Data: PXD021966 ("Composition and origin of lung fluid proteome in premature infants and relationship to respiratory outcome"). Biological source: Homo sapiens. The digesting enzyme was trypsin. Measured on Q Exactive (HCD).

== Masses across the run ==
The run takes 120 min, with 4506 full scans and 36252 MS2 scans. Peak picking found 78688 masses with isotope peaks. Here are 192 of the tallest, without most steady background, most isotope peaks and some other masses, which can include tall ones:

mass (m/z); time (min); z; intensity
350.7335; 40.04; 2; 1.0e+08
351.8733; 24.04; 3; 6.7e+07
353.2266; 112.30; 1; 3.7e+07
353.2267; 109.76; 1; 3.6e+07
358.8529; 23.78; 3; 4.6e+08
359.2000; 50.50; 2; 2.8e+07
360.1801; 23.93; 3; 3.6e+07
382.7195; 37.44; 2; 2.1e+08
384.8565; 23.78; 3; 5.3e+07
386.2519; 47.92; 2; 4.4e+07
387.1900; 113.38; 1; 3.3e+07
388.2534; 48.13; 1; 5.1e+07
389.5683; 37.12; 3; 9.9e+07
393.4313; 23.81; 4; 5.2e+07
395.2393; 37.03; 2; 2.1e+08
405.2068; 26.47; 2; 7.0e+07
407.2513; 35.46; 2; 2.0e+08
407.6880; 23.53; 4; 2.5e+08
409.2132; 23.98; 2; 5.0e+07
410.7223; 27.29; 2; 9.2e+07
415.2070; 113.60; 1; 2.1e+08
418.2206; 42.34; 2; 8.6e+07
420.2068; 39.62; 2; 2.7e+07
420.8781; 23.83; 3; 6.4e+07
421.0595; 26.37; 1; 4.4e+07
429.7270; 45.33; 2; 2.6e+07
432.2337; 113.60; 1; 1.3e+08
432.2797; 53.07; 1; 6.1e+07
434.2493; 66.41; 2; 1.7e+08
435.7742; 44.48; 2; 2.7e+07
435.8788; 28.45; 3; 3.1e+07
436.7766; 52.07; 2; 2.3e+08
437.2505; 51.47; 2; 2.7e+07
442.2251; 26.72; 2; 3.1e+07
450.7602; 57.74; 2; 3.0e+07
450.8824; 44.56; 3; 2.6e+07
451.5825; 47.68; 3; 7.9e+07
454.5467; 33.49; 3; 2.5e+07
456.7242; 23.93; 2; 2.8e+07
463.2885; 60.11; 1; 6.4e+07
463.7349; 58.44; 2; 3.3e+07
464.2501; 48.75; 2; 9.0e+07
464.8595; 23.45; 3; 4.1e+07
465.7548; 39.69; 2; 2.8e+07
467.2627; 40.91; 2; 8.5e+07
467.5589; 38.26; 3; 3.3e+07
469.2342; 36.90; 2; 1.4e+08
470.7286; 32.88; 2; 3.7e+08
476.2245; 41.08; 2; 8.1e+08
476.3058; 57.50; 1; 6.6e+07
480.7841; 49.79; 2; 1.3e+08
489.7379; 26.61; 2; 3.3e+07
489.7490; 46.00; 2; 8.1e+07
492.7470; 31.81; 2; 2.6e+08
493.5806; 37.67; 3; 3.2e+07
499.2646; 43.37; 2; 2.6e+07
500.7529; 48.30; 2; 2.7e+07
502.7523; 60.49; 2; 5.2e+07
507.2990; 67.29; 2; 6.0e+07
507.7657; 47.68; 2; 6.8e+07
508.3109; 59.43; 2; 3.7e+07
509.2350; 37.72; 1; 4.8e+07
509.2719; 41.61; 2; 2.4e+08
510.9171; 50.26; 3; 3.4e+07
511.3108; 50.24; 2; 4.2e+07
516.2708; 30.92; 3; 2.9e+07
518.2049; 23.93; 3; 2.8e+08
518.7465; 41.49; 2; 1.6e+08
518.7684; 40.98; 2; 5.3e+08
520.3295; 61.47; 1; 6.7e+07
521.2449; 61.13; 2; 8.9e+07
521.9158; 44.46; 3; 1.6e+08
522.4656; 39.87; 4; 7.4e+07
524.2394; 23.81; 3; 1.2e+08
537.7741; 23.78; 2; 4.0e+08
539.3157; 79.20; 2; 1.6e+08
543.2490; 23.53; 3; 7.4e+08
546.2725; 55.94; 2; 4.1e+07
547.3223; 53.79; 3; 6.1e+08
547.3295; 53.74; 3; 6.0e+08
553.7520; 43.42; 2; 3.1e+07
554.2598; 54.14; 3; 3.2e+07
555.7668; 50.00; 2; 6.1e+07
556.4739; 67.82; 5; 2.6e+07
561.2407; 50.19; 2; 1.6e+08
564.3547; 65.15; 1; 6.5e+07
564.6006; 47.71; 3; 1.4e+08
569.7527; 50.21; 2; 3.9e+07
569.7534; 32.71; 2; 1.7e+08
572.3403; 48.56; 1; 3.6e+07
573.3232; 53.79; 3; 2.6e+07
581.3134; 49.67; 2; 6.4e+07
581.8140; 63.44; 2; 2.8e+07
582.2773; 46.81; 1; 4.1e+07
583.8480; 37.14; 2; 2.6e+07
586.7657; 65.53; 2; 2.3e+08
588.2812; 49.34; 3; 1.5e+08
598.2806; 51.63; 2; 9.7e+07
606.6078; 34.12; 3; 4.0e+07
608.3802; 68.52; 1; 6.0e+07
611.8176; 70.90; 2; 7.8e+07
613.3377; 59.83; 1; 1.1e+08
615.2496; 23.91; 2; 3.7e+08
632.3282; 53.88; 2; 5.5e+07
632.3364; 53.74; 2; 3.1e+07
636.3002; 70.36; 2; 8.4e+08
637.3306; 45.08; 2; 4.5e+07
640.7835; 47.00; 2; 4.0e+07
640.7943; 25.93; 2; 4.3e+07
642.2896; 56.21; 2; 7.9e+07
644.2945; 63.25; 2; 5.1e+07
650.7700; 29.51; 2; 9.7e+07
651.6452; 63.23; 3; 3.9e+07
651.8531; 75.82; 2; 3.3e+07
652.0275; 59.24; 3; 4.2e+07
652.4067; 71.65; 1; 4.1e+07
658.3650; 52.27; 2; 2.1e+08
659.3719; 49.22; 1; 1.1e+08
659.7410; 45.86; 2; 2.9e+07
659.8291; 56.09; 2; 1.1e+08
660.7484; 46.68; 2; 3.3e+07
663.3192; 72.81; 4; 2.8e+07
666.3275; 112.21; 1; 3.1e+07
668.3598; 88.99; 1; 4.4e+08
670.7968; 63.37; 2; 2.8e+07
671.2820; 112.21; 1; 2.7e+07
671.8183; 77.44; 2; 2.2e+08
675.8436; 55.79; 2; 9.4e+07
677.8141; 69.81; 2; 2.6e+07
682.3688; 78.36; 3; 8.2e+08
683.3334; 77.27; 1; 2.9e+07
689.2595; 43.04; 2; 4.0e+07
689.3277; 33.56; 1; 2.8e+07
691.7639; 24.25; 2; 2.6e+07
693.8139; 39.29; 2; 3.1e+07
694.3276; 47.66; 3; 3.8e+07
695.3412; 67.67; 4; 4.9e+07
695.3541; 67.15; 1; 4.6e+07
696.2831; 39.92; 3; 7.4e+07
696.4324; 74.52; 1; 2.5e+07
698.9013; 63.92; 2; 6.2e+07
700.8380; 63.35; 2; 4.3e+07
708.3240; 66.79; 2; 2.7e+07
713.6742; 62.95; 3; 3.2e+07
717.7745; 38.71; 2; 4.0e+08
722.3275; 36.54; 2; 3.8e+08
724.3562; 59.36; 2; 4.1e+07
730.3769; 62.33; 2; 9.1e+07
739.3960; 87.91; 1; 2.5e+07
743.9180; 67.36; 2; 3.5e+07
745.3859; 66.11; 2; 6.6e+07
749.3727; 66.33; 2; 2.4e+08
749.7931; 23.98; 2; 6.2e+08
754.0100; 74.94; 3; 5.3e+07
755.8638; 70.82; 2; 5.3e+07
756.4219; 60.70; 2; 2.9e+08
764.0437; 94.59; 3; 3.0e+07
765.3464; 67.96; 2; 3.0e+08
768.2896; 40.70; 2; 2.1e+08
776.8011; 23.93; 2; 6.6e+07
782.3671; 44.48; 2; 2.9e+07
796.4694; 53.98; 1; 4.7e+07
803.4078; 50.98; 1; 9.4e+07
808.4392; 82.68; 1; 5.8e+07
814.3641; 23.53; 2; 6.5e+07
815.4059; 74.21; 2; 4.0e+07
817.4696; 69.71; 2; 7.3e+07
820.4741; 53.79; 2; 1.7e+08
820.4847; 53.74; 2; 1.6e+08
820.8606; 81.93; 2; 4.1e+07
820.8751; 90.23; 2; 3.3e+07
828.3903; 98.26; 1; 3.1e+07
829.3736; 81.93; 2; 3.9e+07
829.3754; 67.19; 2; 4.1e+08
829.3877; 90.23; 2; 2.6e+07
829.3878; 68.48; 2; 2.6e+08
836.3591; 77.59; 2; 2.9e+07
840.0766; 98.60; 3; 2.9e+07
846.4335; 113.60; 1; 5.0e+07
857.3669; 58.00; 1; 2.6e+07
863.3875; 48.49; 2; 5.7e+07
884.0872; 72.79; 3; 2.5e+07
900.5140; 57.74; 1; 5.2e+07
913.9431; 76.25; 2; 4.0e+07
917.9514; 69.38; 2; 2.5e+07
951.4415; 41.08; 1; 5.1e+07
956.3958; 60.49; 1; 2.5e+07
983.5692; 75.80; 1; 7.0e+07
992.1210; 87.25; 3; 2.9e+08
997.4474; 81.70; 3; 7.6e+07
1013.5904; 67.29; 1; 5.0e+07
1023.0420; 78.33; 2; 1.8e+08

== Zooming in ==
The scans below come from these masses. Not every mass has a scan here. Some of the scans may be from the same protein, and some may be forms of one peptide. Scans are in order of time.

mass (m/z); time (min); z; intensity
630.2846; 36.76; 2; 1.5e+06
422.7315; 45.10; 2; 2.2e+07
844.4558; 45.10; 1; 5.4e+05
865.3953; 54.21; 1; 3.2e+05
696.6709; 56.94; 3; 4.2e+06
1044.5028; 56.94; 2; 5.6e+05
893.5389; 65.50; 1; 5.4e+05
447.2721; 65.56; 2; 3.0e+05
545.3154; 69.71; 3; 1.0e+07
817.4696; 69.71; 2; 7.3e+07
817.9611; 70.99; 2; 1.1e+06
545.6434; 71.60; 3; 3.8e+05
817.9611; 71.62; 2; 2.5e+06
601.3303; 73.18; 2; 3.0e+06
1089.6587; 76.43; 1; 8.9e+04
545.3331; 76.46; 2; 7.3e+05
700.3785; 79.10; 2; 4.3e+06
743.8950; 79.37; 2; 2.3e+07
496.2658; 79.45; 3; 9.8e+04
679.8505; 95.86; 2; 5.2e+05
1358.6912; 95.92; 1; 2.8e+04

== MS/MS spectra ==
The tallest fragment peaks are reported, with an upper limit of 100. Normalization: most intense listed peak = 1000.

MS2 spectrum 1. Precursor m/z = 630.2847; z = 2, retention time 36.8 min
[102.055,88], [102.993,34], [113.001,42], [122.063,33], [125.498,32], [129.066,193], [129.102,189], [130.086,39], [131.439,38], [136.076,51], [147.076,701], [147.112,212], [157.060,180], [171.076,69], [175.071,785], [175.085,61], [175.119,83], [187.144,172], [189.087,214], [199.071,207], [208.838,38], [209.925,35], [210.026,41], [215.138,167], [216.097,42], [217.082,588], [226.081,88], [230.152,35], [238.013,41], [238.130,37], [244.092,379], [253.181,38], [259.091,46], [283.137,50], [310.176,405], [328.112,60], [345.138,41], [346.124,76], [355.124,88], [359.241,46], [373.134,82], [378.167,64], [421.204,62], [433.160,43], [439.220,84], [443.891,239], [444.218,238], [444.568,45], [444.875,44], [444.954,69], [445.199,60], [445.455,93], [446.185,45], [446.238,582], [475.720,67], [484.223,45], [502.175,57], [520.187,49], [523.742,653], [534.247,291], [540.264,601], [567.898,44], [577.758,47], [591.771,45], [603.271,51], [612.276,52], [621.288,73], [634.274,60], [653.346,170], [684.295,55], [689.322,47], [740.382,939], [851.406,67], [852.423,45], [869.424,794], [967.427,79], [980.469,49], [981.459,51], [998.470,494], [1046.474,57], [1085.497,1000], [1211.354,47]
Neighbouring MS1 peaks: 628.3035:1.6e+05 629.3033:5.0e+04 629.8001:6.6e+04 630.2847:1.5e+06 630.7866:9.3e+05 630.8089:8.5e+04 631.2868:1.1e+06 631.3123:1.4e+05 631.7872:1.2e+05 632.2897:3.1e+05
Rank 1: SSSEESITEYK
Confidence: 99%
Protein: Beta-casein (CSN2, P05814)
Marked peaks: 102.06 imm. E, 129.10 y1-H2O, 130.09 y1-NH3, 136.08 imm. Y, 147.08 a2, 147.11 y1, 157.06 b2-H2O, 175.07 b2, 187.14 int IT-CO, 189.09 int SE-CO, 199.07 int SE-H2O, 215.14 int IT, 217.08 int SE, 244.09 b3-H2O, 259.09 int EE, 310.18 y2, 328.11 int SEE-H2O, 346.12 int SEE, 373.13 b4-H2O, 421.20 y3-H2O, 439.22 y3, 502.18 b5-H2O, 520.19 b5, 534.25 y9-H2O^2, 540.26 y4, 577.76 y10-H2O^2, 653.35 y5, 740.38 y6, 851.41 y7-H2O, 869.42 y7, 998.47 y8, 1085.50 y9

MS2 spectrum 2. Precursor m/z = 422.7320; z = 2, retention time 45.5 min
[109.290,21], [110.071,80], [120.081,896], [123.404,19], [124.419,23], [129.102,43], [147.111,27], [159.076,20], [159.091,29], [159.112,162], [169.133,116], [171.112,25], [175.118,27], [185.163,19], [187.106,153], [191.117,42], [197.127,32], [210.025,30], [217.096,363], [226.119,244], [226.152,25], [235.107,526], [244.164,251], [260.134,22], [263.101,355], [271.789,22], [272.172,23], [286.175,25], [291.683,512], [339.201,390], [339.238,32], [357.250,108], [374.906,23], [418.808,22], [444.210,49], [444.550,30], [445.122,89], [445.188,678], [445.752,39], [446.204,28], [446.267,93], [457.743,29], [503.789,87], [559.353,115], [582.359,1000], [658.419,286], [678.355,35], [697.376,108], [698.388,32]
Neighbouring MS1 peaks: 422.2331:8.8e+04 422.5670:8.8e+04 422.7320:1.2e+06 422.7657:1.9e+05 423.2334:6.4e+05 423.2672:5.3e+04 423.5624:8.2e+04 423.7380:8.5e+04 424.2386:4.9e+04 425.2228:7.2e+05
Rank 1: FDPQIPK
Confidence: 95%
Protein: Beta-casein (CSN2, P05814)
Marked peaks: 120.08 imm. F, 129.10 y1-H2O, 147.11 y1, 226.12 int PQ, 226.15 y2-H2O, 235.11 a2, 244.16 y2, 263.10 b2, 291.68 y5^2, 339.20 int PQI, 339.24 y3-H2O, 357.25 y3, 582.36 y5, 697.38 y6

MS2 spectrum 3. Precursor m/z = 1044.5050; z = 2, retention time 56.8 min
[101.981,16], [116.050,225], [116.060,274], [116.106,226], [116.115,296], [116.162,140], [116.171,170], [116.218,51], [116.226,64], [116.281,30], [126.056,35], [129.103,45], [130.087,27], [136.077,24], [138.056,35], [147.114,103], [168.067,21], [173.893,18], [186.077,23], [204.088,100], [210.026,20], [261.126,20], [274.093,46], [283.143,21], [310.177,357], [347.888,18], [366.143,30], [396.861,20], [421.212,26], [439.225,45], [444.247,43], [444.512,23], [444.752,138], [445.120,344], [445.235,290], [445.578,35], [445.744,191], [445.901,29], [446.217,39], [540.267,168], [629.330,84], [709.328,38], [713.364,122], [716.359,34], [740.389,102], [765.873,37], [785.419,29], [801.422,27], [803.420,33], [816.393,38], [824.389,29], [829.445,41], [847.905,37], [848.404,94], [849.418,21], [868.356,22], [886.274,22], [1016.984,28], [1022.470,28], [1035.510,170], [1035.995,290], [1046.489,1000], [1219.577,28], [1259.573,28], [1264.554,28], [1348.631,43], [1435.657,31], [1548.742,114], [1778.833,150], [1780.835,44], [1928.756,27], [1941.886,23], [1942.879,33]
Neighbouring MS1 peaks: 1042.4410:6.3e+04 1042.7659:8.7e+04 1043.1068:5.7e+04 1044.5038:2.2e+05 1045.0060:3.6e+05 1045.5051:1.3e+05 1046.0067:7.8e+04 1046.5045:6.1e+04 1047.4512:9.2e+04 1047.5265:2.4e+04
Compared with scan 1, the neutral mass is about 828.44 Da heavier. Shared peaks include that scan's y1, y2, y3, y4 and y6. Moved by the same mass: scan 1's b5 to 1348.63 (b12 here).
Rank 1: RETIESLSSSEESITEYK
Confidence: 99%
Protein: Beta-casein (CSN2, P05814)
Marked peaks: 129.10 y1-H2O, 130.09 y1-NH3, 136.08 imm. Y, 147.11 y1, 310.18 y2, 421.21 y3-H2O, 439.23 y3, 540.27 y4, 629.33 b5, 709.33 b13-H2O^2, 716.36 b6, 740.39 y6, 765.87 b14-H2O^2, 816.39 b15-H2O^2, 829.45 b7, 1035.51 parent-H2O^2, 1036.00 parent-NH3^2, 1219.58 b11, 1259.57 y11, 1348.63 b12, 1435.66 b13, 1548.74 b14, 1778.83 b16, 1941.89 b17, 1942.88 b17 13C

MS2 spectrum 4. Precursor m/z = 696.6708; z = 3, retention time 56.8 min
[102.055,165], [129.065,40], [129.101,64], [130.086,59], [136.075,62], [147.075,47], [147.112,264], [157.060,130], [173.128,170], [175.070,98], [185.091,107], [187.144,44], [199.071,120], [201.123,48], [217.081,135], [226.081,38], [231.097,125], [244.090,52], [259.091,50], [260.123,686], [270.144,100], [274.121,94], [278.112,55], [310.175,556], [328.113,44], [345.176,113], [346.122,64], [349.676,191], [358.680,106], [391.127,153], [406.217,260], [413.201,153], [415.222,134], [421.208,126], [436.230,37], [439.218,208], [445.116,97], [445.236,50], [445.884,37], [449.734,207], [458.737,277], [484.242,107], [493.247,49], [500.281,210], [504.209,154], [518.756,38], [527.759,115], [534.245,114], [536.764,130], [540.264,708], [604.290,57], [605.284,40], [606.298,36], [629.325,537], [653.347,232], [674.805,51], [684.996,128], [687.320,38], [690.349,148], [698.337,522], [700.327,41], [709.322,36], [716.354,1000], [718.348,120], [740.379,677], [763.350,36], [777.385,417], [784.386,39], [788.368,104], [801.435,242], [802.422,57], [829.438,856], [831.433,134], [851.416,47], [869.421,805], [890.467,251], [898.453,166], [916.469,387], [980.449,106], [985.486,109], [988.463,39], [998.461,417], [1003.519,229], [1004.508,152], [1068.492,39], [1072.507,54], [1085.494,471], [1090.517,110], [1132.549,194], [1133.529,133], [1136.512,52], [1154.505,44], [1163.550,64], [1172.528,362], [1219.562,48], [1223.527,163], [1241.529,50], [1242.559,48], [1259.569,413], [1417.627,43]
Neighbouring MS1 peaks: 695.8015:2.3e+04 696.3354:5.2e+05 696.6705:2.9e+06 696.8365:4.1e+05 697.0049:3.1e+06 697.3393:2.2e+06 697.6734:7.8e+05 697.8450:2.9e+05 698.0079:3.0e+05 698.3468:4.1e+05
The same neutral mass as scan 3, at another charge and at about the same time. Recurring here: scan 3's b6, b7, y1, y2, y3, y4, y6 and y11.
Rank 1: RETIESLSSSEESITEYK
Confidence: 99%
Protein: Beta-casein (CSN2, P05814)
Marked peaks: 102.06 imm. E, 129.10 y1-H2O, 130.09 y1-NH3, 136.08 imm. Y, 147.08 int SS-CO, 147.11 y1, 157.06 int SS-H2O, 173.13 int SL-CO, 175.07 int SS, 199.07 int ES-H2O, 201.12 int SL, 217.08 int ES, 231.10 int ET, 259.09 int EE, 310.18 y2, 328.11 int SEE-H2O, 346.12 int SEE, 349.68 b6-H2O^2, 358.68 b6^2, 406.22 b7-H2O^2, 415.22 b7^2, 421.21 y3-H2O, 439.22 y3, 449.73 b8-H2O^2, 458.74 b8^2, 493.25 b9-H2O^2, 500.28 b4, 534.25 y9-H2O^2, 536.76 b10-H2O^2, 540.26 y4, 629.33 b5, 653.35 y5, 698.34 b6-H2O, 709.32 b13-H2O^2, 716.35 b6, 740.38 y6, 829.44 b7, 869.42 y7, 898.45 b8-H2O, 916.47 b8, 980.45 y8-H2O, 985.49 b9-H2O, 998.46 y8, 1085.49 y9, 1172.53 y10, 1259.57 y11, 1417.63 b13-H2O

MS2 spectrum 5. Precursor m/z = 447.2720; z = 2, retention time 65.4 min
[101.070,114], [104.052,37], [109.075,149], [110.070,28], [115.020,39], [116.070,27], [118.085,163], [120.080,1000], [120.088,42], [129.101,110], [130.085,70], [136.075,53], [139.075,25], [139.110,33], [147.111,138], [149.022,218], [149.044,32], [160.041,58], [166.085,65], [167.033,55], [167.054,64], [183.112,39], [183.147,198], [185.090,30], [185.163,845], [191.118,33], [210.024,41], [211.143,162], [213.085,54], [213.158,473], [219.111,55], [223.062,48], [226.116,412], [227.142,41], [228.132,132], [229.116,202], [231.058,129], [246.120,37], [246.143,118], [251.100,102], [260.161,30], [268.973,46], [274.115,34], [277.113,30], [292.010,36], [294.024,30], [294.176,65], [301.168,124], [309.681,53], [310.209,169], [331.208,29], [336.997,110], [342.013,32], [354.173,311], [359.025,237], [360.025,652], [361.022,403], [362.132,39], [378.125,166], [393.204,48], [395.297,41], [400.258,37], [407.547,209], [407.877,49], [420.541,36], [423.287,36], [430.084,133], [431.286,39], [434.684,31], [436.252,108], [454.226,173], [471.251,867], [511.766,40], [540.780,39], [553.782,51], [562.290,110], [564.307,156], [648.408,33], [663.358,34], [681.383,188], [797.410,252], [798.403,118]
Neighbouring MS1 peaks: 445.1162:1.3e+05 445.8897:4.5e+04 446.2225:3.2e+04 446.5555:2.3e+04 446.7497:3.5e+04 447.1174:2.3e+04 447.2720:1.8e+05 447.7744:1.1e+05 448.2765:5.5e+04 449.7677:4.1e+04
Rank 1: VLPIPQQV
Confidence: 95%
Protein: Beta-casein (CSN2, P05814)
Marked peaks: 101.07 imm. Q, 118.09 y1, 185.16 a2, 213.16 b2, 228.13 y2-H2O, 229.12 y2-NH3, 246.14 y2, 310.21 b3, 354.17 int PQQ, 395.30 a4, 423.29 b4, 436.25 int PIPQ, 454.23 y4-NH3, 471.25 y4, 564.31 int PIPQQ, 648.41 b6, 681.38 y6

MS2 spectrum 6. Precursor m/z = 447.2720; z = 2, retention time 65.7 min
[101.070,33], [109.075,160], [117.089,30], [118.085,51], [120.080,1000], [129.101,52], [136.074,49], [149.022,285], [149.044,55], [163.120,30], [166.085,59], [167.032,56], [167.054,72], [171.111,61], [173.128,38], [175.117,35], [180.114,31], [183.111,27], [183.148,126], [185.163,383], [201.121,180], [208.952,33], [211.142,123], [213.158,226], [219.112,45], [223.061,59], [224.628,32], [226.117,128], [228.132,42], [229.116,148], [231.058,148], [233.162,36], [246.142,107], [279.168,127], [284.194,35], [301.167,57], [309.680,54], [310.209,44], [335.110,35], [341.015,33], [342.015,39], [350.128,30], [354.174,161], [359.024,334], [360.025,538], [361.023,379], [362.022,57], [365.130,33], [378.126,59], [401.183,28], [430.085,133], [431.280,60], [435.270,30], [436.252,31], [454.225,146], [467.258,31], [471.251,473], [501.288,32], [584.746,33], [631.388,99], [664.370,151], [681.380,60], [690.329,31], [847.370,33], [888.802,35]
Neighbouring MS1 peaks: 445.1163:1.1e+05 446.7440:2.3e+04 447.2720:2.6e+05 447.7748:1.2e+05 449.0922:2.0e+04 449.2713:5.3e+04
The same precursor as scan 5 and at about the same time. Recurring here: scan 5's b2, b3, y1, y2, y4 and y6.
Rank 1: VLPIPQQV
Confidence: 98%
Protein: Beta-casein (CSN2, P05814)
Marked peaks: 101.07 imm. Q, 118.09 y1, 185.16 a2, 213.16 b2, 228.13 y2-H2O, 229.12 y2-NH3, 246.14 y2, 310.21 b3, 354.17 int PQQ, 436.25 int PIPQ, 454.23 y4-NH3, 467.26 int IPQQ, 471.25 y4, 681.38 y6

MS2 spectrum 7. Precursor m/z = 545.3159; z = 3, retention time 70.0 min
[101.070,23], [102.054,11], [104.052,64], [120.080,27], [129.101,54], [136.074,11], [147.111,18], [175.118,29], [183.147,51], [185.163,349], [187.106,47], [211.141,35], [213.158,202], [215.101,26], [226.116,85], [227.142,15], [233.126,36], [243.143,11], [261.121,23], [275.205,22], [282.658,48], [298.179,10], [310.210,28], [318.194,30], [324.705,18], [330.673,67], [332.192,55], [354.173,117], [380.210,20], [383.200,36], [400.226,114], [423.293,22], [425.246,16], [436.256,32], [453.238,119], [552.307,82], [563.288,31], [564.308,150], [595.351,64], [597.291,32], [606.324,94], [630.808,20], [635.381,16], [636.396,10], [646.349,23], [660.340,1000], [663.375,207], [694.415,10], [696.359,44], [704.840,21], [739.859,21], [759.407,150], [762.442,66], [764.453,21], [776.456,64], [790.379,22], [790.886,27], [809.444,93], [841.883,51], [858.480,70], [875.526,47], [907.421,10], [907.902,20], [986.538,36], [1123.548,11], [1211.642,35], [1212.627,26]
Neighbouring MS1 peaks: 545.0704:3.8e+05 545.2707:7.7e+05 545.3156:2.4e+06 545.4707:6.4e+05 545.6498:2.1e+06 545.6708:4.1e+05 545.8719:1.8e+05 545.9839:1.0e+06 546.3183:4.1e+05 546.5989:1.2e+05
Against scan 5, the neutral mass is about 740.40 Da heavier. Shared peaks include scan 5's b2, b3 and b4. Moved by the same mass: that scan's y1 to 858.48 (y7 here), y2 to 986.54 (y8 here), y4 to 1211.64 (y10 here).
Rank 1: VLPIPQQVVPYPQR
Confidence: 99%
Protein: Beta-casein (CSN2, P05814)
Marked peaks: 101.07 imm. Q, 136.07 imm. Y, 175.12 y1, 183.15 int LP-CO, 185.16 a2, 211.14 int LP, 213.16 b2, 226.12 int PQ, 233.13 int PY-CO, 261.12 int PY, 310.21 b3, 330.67 y5^2, 354.17 int PQQ, 380.21 y6^2, 383.20 y3-NH3, 400.23 y3, 423.29 b4, 453.24 int PQQV, 552.31 int PQQVV, 563.29 y4, 564.31 int PIPQQ, 606.32 y10^2, 660.34 y5, 663.38 int PIPQQV, 759.41 y6, 776.46 b7, 858.48 y7, 875.53 b8, 986.54 y8, 1211.64 y10

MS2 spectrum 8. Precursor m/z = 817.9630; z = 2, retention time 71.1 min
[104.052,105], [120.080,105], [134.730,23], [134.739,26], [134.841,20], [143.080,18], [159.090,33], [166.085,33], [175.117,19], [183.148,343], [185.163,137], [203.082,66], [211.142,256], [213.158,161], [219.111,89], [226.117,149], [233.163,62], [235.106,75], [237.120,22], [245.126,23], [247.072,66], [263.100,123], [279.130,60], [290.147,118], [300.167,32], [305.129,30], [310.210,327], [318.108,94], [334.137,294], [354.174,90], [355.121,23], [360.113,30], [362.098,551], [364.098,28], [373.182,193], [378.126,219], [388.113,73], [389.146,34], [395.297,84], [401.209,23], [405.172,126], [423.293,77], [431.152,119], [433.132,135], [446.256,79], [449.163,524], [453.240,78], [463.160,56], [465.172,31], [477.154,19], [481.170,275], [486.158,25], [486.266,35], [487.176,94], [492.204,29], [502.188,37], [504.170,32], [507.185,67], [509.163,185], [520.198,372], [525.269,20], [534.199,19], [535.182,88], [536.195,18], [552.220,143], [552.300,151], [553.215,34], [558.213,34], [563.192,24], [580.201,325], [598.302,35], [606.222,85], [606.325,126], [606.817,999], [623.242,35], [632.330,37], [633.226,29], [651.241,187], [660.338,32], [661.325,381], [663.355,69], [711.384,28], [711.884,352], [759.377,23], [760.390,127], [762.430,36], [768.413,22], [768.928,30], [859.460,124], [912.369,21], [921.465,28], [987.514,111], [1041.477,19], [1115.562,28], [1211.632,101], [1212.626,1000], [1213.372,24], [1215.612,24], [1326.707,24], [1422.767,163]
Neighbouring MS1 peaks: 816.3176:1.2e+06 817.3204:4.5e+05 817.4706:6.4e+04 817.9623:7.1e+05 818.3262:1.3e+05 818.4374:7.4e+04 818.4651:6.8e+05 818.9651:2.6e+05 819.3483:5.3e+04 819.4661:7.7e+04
Relative to scan 7, this peptide measures about 0.99 Da heavier. Recurring here: that scan's b2, b3, b4 and y1. Shifted by that mass: that scan's y3 to 401.21, y5 to 661.33, y6 to 760.39, y7 to 859.46, y8 to 987.51.
Rank 1: VLPIPQQVVPYPQ(+0.98)R
Confidence: 98%
Protein: Beta-casein (CSN2, P05814)
Marked peaks: 175.12 y1, 185.16 a2, 213.16 b2, 310.21 b3, 354.17 int PQQ, 395.30 a4, 401.21 y3, 423.29 b4, 453.24 int PQQV, 598.30 y10-NH3^2, 606.82 y10^2, 661.33 y5, 663.36 y11^2, 711.88 y12^2, 760.39 y6, 859.46 y7, 987.51 y8, 1212.63 y10, 1422.77 y12

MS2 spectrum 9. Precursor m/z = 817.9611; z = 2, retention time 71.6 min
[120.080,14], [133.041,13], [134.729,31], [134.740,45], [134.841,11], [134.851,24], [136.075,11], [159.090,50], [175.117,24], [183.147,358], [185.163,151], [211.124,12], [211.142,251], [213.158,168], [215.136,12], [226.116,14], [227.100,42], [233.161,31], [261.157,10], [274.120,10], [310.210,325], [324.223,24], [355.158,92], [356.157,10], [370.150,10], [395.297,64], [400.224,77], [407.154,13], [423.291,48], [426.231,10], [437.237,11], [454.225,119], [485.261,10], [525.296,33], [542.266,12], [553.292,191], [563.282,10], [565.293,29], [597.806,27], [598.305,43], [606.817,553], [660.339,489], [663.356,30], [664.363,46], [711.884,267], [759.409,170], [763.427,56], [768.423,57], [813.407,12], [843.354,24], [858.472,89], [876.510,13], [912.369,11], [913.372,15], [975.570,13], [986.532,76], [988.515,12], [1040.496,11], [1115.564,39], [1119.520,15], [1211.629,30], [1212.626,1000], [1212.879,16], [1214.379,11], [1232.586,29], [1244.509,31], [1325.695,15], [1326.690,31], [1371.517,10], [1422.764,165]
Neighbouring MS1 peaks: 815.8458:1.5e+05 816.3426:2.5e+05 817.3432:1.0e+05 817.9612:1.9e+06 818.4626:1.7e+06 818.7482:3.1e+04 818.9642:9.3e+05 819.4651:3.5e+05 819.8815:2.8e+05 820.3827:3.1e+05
The same precursor as scan 8. A modification may sit on another residue here, which would move the fragments between the two sites. Shared peaks include that scan's b3, b4, y1, y10, y10^2, y11^2, y12 and y12^2.
Rank 1: VLPIPQ(+0.98)QVVPYPQR
Confidence: 98%
Protein: Beta-casein (CSN2, P05814)
Marked peaks: 136.08 imm. Y, 175.12 y1, 183.15 int LP-CO, 185.16 a2, 211.14 int LP, 213.16 b2, 226.12 int PQ, 227.10 int PQ(+0.98), 310.21 b3, 324.22 int LPI, 355.16 int PQ(+0.98)Q, 395.30 a4, 400.22 y3, 423.29 b4, 437.24 int PIPQ(+0.98), 454.23 int PQ(+0.98)QV, 485.26 y8-NH3^2, 553.29 int PQ(+0.98)QVV, 563.28 y4, 565.29 int PIPQ(+0.98)Q, 598.31 y10-NH3^2, 606.82 y10^2, 660.34 y5, 663.36 y11^2, 664.36 int PIPQ(+0.98)QV, 711.88 y12^2, 759.41 y6, 768.42 y13^2, 858.47 y7, 876.51 b8, 975.57 b9, 986.53 y8, 1115.56 y9, 1212.63 y10, 1325.70 y11, 1422.76 y12

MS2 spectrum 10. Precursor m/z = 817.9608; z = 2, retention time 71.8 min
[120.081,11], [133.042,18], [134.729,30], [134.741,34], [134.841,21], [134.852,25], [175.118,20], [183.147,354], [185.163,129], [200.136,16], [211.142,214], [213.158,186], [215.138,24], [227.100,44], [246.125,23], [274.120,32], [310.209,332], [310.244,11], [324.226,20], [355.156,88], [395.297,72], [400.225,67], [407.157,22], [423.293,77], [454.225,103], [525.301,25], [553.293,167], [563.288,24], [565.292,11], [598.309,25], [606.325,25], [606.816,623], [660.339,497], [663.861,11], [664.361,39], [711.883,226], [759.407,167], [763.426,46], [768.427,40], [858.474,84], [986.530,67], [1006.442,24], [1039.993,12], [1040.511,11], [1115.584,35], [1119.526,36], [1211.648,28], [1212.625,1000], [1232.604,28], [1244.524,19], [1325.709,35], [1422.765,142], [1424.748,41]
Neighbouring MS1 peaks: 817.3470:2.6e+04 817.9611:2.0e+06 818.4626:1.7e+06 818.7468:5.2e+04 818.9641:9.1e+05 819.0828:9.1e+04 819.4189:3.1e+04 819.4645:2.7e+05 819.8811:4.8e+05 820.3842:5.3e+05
Same precursor as scan 9 and at about the same time. Recurring here: that scan's y8, y9, y10, y10^2, y11, y12, y12^2 and y13^2.
Rank 1: VLPIPQ(+0.98)QVVPYPQR
Confidence: 98%
Protein: Beta-casein (CSN2, P05814)
Marked peaks: 175.12 y1, 183.15 int LP-CO, 185.16 a2, 211.14 int LP, 213.16 b2, 227.10 int PQ(+0.98), 310.21 b3, 324.23 int LPI, 355.16 int PQ(+0.98)Q, 395.30 a4, 400.23 y3, 423.29 b4, 454.23 int PQ(+0.98)QV, 553.29 int PQ(+0.98)QVV, 563.29 y4, 565.29 int PIPQ(+0.98)Q, 598.31 y10-NH3^2, 606.82 y10^2, 660.34 y5, 664.36 int PIPQ(+0.98)QV, 711.88 y12^2, 759.41 y6, 768.43 y13^2, 858.47 y7, 986.53 y8, 1115.58 y9, 1212.63 y10, 1325.71 y11, 1422.77 y12

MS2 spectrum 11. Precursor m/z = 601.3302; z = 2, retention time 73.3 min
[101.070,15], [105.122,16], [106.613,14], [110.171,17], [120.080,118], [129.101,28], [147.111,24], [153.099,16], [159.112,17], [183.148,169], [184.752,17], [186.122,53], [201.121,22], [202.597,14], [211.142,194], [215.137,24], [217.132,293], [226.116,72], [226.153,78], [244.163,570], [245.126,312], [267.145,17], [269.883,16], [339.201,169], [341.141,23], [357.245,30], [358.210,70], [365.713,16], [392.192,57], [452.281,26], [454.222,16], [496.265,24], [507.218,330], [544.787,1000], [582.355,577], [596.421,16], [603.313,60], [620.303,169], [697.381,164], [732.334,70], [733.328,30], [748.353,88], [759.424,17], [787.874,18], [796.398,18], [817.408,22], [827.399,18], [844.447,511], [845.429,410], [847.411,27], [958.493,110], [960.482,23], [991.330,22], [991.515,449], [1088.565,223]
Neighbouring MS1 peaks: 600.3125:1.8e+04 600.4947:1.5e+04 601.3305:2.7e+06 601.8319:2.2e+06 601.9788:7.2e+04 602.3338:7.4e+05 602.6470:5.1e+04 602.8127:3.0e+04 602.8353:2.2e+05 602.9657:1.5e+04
Compared with scan 2, the neutral mass is about 357.20 Da heavier. The peaks in common include scan 2's y1, y2, y3, y5 and y6. Moved by the same mass: that scan's b2 to 620.30 (b5 here).
Rank 1: IPFFDPQIPK
Confidence: 99%
Protein: Beta-casein (CSN2, P05814)
Marked peaks: 101.07 imm. Q, 120.08 imm. F, 129.10 y1-H2O, 147.11 y1, 183.15 a2, 211.14 b2, 217.13 int PF-CO, 226.12 int PQ, 226.15 y2-H2O, 244.16 y2, 245.13 int PF, 339.20 int PQI, 341.14 int DPQ, 357.25 y3, 358.21 b3, 392.19 int PFF, 454.22 int DPQI, 496.27 y8^2, 507.22 int PFFD, 544.79 y9^2, 582.36 y5, 620.30 b5, 697.38 y6, 827.40 b7-H2O, 844.45 y7, 958.49 b8, 991.52 y8, 1088.57 y9

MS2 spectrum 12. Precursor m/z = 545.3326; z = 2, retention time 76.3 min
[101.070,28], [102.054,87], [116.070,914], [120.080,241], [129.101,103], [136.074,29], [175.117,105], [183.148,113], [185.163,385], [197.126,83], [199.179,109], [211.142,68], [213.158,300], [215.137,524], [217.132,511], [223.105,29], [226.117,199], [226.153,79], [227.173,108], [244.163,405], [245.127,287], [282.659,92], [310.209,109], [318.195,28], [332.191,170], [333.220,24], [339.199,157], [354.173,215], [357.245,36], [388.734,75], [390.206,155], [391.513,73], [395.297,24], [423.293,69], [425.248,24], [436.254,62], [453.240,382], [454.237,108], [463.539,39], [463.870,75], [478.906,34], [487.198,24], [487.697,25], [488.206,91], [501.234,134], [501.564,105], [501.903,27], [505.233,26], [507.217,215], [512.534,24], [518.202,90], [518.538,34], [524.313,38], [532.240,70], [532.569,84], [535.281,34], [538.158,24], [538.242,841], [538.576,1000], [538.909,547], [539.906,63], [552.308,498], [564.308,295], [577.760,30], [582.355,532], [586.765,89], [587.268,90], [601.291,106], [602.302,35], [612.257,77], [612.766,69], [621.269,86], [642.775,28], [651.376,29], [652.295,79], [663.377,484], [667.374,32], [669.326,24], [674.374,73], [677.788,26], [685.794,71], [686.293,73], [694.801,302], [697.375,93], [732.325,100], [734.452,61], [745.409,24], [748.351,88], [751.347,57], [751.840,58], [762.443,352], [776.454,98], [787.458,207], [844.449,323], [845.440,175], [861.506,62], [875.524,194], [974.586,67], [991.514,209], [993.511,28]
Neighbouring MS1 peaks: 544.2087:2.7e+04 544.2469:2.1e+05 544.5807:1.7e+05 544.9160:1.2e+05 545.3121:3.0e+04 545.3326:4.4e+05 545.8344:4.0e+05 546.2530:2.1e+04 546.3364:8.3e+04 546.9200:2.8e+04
Relative to scan 5, this peptide measures about 196.12 Da heavier. The peaks in common include that scan's b2, b3 and b4. Moved by the same mass: scan 5's y4 to 667.37 (y6 here).
Rank 1: VLPIPQQVVP
Confidence: 99%
Protein: Beta-casein (CSN2, P05814)
Marked peaks: 101.07 imm. Q, 116.07 y1, 185.16 a2, 197.13 y2-H2O, 213.16 b2, 215.14 y2, 310.21 b3, 395.30 a4, 423.29 b4, 667.37 y6, 776.45 b7, 875.52 b8, 974.59 b9

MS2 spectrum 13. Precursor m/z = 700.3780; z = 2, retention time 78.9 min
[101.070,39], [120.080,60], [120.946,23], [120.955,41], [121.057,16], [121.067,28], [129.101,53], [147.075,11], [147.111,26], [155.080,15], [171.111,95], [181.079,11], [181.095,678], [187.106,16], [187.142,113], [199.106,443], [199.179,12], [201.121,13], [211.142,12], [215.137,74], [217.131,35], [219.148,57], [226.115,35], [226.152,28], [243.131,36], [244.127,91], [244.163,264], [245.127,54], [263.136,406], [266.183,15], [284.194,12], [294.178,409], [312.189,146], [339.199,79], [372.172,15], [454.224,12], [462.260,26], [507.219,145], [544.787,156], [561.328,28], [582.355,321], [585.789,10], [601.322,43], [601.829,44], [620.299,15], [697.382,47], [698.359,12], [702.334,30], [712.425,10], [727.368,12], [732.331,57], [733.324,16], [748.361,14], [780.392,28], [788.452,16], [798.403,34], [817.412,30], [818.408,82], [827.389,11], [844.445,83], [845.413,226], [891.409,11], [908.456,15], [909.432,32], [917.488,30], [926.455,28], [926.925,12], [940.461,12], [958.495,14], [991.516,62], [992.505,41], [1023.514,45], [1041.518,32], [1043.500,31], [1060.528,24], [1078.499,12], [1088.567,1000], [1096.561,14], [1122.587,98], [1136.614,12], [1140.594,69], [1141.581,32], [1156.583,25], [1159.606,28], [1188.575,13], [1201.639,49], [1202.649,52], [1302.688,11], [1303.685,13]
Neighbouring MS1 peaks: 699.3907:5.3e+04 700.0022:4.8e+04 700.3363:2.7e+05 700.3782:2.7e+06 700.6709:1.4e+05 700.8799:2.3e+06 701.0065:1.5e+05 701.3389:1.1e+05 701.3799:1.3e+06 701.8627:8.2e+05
Against scan 11, this peptide measures about 198.10 Da heavier. The peaks in common include that scan's y1, y2, y5, y6, y7, y8, y9 and y9^2. Shifted by that mass: scan 11's b5 to 818.41 (b7 here), b8 to 1156.58 (b10 here).
Rank 1: PTIPFFDPQIPK
Confidence: 99%
Protein: Beta-casein (CSN2, P05814)
Marked peaks: 101.07 imm. Q, 120.08 imm. F, 129.10 y1-H2O, 147.11 y1, 171.11 a2, 181.10 b2-H2O, 187.14 int TI-CO, 199.11 b2, 211.14 int IP, 215.14 int TI, 217.13 int PF-CO, 226.12 int PQ, 226.15 y2-H2O, 244.16 y2, 245.13 int PF, 284.19 a3, 294.18 b3-H2O, 312.19 b3, 339.20 int PQI, 454.22 int DPQI, 507.22 int PFFD, 544.79 y9^2, 582.36 y5, 601.32 y10^2, 601.83 y10^2 13C, 697.38 y6, 732.33 int PFFDPQ, 818.41 b7, 844.45 y7, 991.52 y8, 1043.50 b9, 1088.57 y9, 1156.58 b10, 1201.64 y10, 1202.65 y10 13C, 1302.69 y11, 1303.69 y11 13C

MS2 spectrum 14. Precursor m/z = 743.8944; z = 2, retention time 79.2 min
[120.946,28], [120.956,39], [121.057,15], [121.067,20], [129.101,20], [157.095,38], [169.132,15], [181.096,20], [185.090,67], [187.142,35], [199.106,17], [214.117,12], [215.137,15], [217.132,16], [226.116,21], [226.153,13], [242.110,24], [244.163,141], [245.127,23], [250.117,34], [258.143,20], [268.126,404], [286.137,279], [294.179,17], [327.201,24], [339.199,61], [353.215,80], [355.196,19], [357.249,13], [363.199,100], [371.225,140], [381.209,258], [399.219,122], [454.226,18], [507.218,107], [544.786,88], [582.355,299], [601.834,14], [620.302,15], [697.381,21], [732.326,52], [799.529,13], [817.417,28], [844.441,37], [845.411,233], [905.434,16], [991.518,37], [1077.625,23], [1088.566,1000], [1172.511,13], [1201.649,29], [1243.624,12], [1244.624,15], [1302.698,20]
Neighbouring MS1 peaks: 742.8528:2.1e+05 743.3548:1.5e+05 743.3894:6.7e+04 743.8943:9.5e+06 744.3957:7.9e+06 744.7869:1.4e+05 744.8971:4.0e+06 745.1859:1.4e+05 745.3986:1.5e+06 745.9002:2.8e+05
Compared with scan 13, this peptide measures about 87.03 Da heavier. Shared peaks include that scan's y5, y6, y7, y8, y9, y9^2, y10 and y11. Shifted by that mass: scan 13's b2 to 286.14 (b3 here), b3 to 399.22 (b4 here), b7 to 905.43 (b8 here), b10 to 1243.62 (b11 here).
Rank 1: SPTIPFFDPQIPK
Confidence: 99%
Protein: Beta-casein (CSN2, P05814)
Marked peaks: 129.10 y1-H2O, 157.10 a2, 181.10 int PT-H2O, 185.09 b2, 187.14 int TI-CO, 199.11 int PT, 215.14 int TI, 217.13 int PF-CO, 226.12 int PQ, 226.15 y2-H2O, 244.16 y2, 245.13 int PF, 258.14 a3, 268.13 b3-H2O, 286.14 b3, 339.20 int PQI, 357.25 y3, 371.23 a4, 381.21 b4-H2O, 399.22 b4, 454.23 int DPQI, 507.22 int PFFD, 544.79 y9^2, 582.36 y5, 697.38 y6, 732.33 int PFFDPQ, 844.44 y7, 905.43 b8, 991.52 y8, 1088.57 y9, 1201.65 y10, 1243.62 b11, 1244.62 b11 13C, 1302.70 y11

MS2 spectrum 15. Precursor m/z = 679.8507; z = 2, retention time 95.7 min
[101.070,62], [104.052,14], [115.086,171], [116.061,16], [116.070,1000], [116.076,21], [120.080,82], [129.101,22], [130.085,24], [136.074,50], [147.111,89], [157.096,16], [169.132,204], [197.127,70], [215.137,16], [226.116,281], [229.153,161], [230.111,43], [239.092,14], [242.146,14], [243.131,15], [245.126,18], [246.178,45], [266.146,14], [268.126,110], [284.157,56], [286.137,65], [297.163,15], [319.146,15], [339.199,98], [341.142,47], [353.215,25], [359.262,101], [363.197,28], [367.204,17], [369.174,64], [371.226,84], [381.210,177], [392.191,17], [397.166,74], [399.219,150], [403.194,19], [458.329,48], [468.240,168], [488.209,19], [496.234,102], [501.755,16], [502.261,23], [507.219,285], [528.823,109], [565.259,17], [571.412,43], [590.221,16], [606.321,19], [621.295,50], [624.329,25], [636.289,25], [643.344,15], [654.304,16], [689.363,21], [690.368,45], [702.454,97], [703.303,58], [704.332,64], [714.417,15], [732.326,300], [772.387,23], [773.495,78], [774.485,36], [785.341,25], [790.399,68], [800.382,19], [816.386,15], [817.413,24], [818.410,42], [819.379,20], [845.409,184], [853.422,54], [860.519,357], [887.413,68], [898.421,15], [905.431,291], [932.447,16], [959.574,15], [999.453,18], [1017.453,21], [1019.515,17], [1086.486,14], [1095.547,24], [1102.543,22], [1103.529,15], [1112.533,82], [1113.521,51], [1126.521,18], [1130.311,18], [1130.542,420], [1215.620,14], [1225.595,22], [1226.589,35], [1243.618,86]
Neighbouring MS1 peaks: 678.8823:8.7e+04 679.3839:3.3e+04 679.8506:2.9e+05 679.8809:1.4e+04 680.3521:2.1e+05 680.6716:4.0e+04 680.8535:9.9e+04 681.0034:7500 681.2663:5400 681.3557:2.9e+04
Relative to scan 14, this peptide measures about 128.09 Da lighter. Recurring here: that scan's b3, b4, b8 and b11.
Rank 1: SPTIPFFDPQIP
Confidence: 99%
Protein: Beta-casein (CSN2, P05814)
Marked peaks: 101.07 imm. Q, 116.07 y1, 120.08 imm. F, 157.10 a2, 197.13 int TI-H2O, 215.14 int TI, 226.12 int PQ, 229.15 y2, 242.15 int QI, 245.13 int PF, 268.13 b3-H2O, 286.14 b3, 339.20 y3-H2O, 341.14 int DPQ, 371.23 a4, 381.21 b4-H2O, 392.19 int PFF, 399.22 b4, 488.21 int FDPQ, 507.22 int PFFD, 643.34 b6, 732.33 int PFFDPQ, 772.39 b7-H2O, 790.40 b7, 845.41 y7-H2O, 887.41 b8-H2O, 905.43 b8, 1102.54 a10, 1112.53 b10-H2O, 1113.52 b10-NH3, 1130.54 b10, 1226.59 b11-NH3, 1243.62 b11

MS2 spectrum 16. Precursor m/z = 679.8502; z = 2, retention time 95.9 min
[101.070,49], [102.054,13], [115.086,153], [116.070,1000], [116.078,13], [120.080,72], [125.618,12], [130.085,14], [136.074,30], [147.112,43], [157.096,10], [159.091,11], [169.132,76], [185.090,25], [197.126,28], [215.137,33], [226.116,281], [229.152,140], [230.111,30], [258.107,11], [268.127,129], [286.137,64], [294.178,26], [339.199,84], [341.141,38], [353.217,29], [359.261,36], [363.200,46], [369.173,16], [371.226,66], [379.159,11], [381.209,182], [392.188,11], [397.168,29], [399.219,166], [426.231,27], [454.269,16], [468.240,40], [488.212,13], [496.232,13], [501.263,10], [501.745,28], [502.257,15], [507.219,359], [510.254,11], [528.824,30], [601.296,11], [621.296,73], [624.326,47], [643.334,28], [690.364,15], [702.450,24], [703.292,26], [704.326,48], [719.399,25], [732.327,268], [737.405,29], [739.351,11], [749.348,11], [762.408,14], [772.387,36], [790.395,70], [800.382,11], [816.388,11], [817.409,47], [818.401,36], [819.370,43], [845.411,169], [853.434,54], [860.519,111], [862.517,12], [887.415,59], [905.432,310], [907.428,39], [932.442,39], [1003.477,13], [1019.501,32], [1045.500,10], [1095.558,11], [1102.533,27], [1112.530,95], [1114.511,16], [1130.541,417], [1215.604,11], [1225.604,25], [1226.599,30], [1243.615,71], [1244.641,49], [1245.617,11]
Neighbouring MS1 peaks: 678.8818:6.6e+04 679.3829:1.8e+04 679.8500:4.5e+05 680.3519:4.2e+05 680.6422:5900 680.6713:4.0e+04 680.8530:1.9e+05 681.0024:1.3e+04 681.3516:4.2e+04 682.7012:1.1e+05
Same precursor as scan 15 and at about the same time. Recurring here: scan 15's b3, b4, b6, b8, b10, b11, y1 and y2.
Rank 1: SPTIPFFDPQIP
Confidence: 99%
Protein: Beta-casein (CSN2, P05814)
Marked peaks: 101.07 imm. Q, 116.07 y1, 120.08 imm. F, 157.10 a2, 185.09 b2, 197.13 int TI-H2O, 215.14 int TI, 226.12 int PQ, 229.15 y2, 268.13 b3-H2O, 286.14 b3, 339.20 y3-H2O, 341.14 int DPQ, 371.23 a4, 381.21 b4-H2O, 399.22 b4, 488.21 int FDPQ, 507.22 int PFFD, 643.33 b6, 732.33 int PFFDPQ, 845.41 y7-H2O, 887.42 b8-H2O, 905.43 b8, 1112.53 b10-H2O, 1130.54 b10, 1225.60 b11-H2O, 1226.60 b11-NH3, 1243.62 b11

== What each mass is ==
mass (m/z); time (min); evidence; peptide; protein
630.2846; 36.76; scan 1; SSSEESITEYK; CSN2
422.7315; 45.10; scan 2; FDPQIPK; CSN2
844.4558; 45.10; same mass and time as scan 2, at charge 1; FDPQIPK; CSN2
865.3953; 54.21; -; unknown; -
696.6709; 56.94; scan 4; RETIESLSSSEESITEYK; CSN2
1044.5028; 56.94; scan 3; RETIESLSSSEESITEYK; CSN2
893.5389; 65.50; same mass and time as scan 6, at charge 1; VLPIPQQV; CSN2
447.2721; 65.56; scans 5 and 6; VLPIPQQV; CSN2
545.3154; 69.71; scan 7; VLPIPQQVVPYPQR; CSN2
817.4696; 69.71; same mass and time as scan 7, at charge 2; VLPIPQQVVPYPQR; CSN2
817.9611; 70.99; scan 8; VLPIPQQVVPYPQ(+0.98)R; CSN2
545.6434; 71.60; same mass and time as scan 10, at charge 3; VLPIPQ(+0.98)QVVPYPQR; CSN2
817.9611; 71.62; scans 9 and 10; VLPIPQ(+0.98)QVVPYPQR; CSN2
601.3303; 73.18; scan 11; IPFFDPQIPK; CSN2
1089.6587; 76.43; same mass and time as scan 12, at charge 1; VLPIPQQVVP; CSN2
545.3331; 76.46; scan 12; VLPIPQQVVP; CSN2
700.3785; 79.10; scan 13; PTIPFFDPQIPK; CSN2
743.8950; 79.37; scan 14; SPTIPFFDPQIPK; CSN2
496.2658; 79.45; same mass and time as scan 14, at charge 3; SPTIPFFDPQIPK; CSN2
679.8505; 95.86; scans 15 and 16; SPTIPFFDPQIP; CSN2
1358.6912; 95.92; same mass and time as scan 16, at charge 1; SPTIPFFDPQIP; CSN2

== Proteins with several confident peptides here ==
- Scans 1, 2, 3, 4, 5, 6, 7, 8, 9, 10, 11, 12, 13, 14, 15 and 16: 10 peptides of Beta-casein (CSN2, P05814). These scans cover residues 16-33, 120-132 and 176-189 of its 226 residues.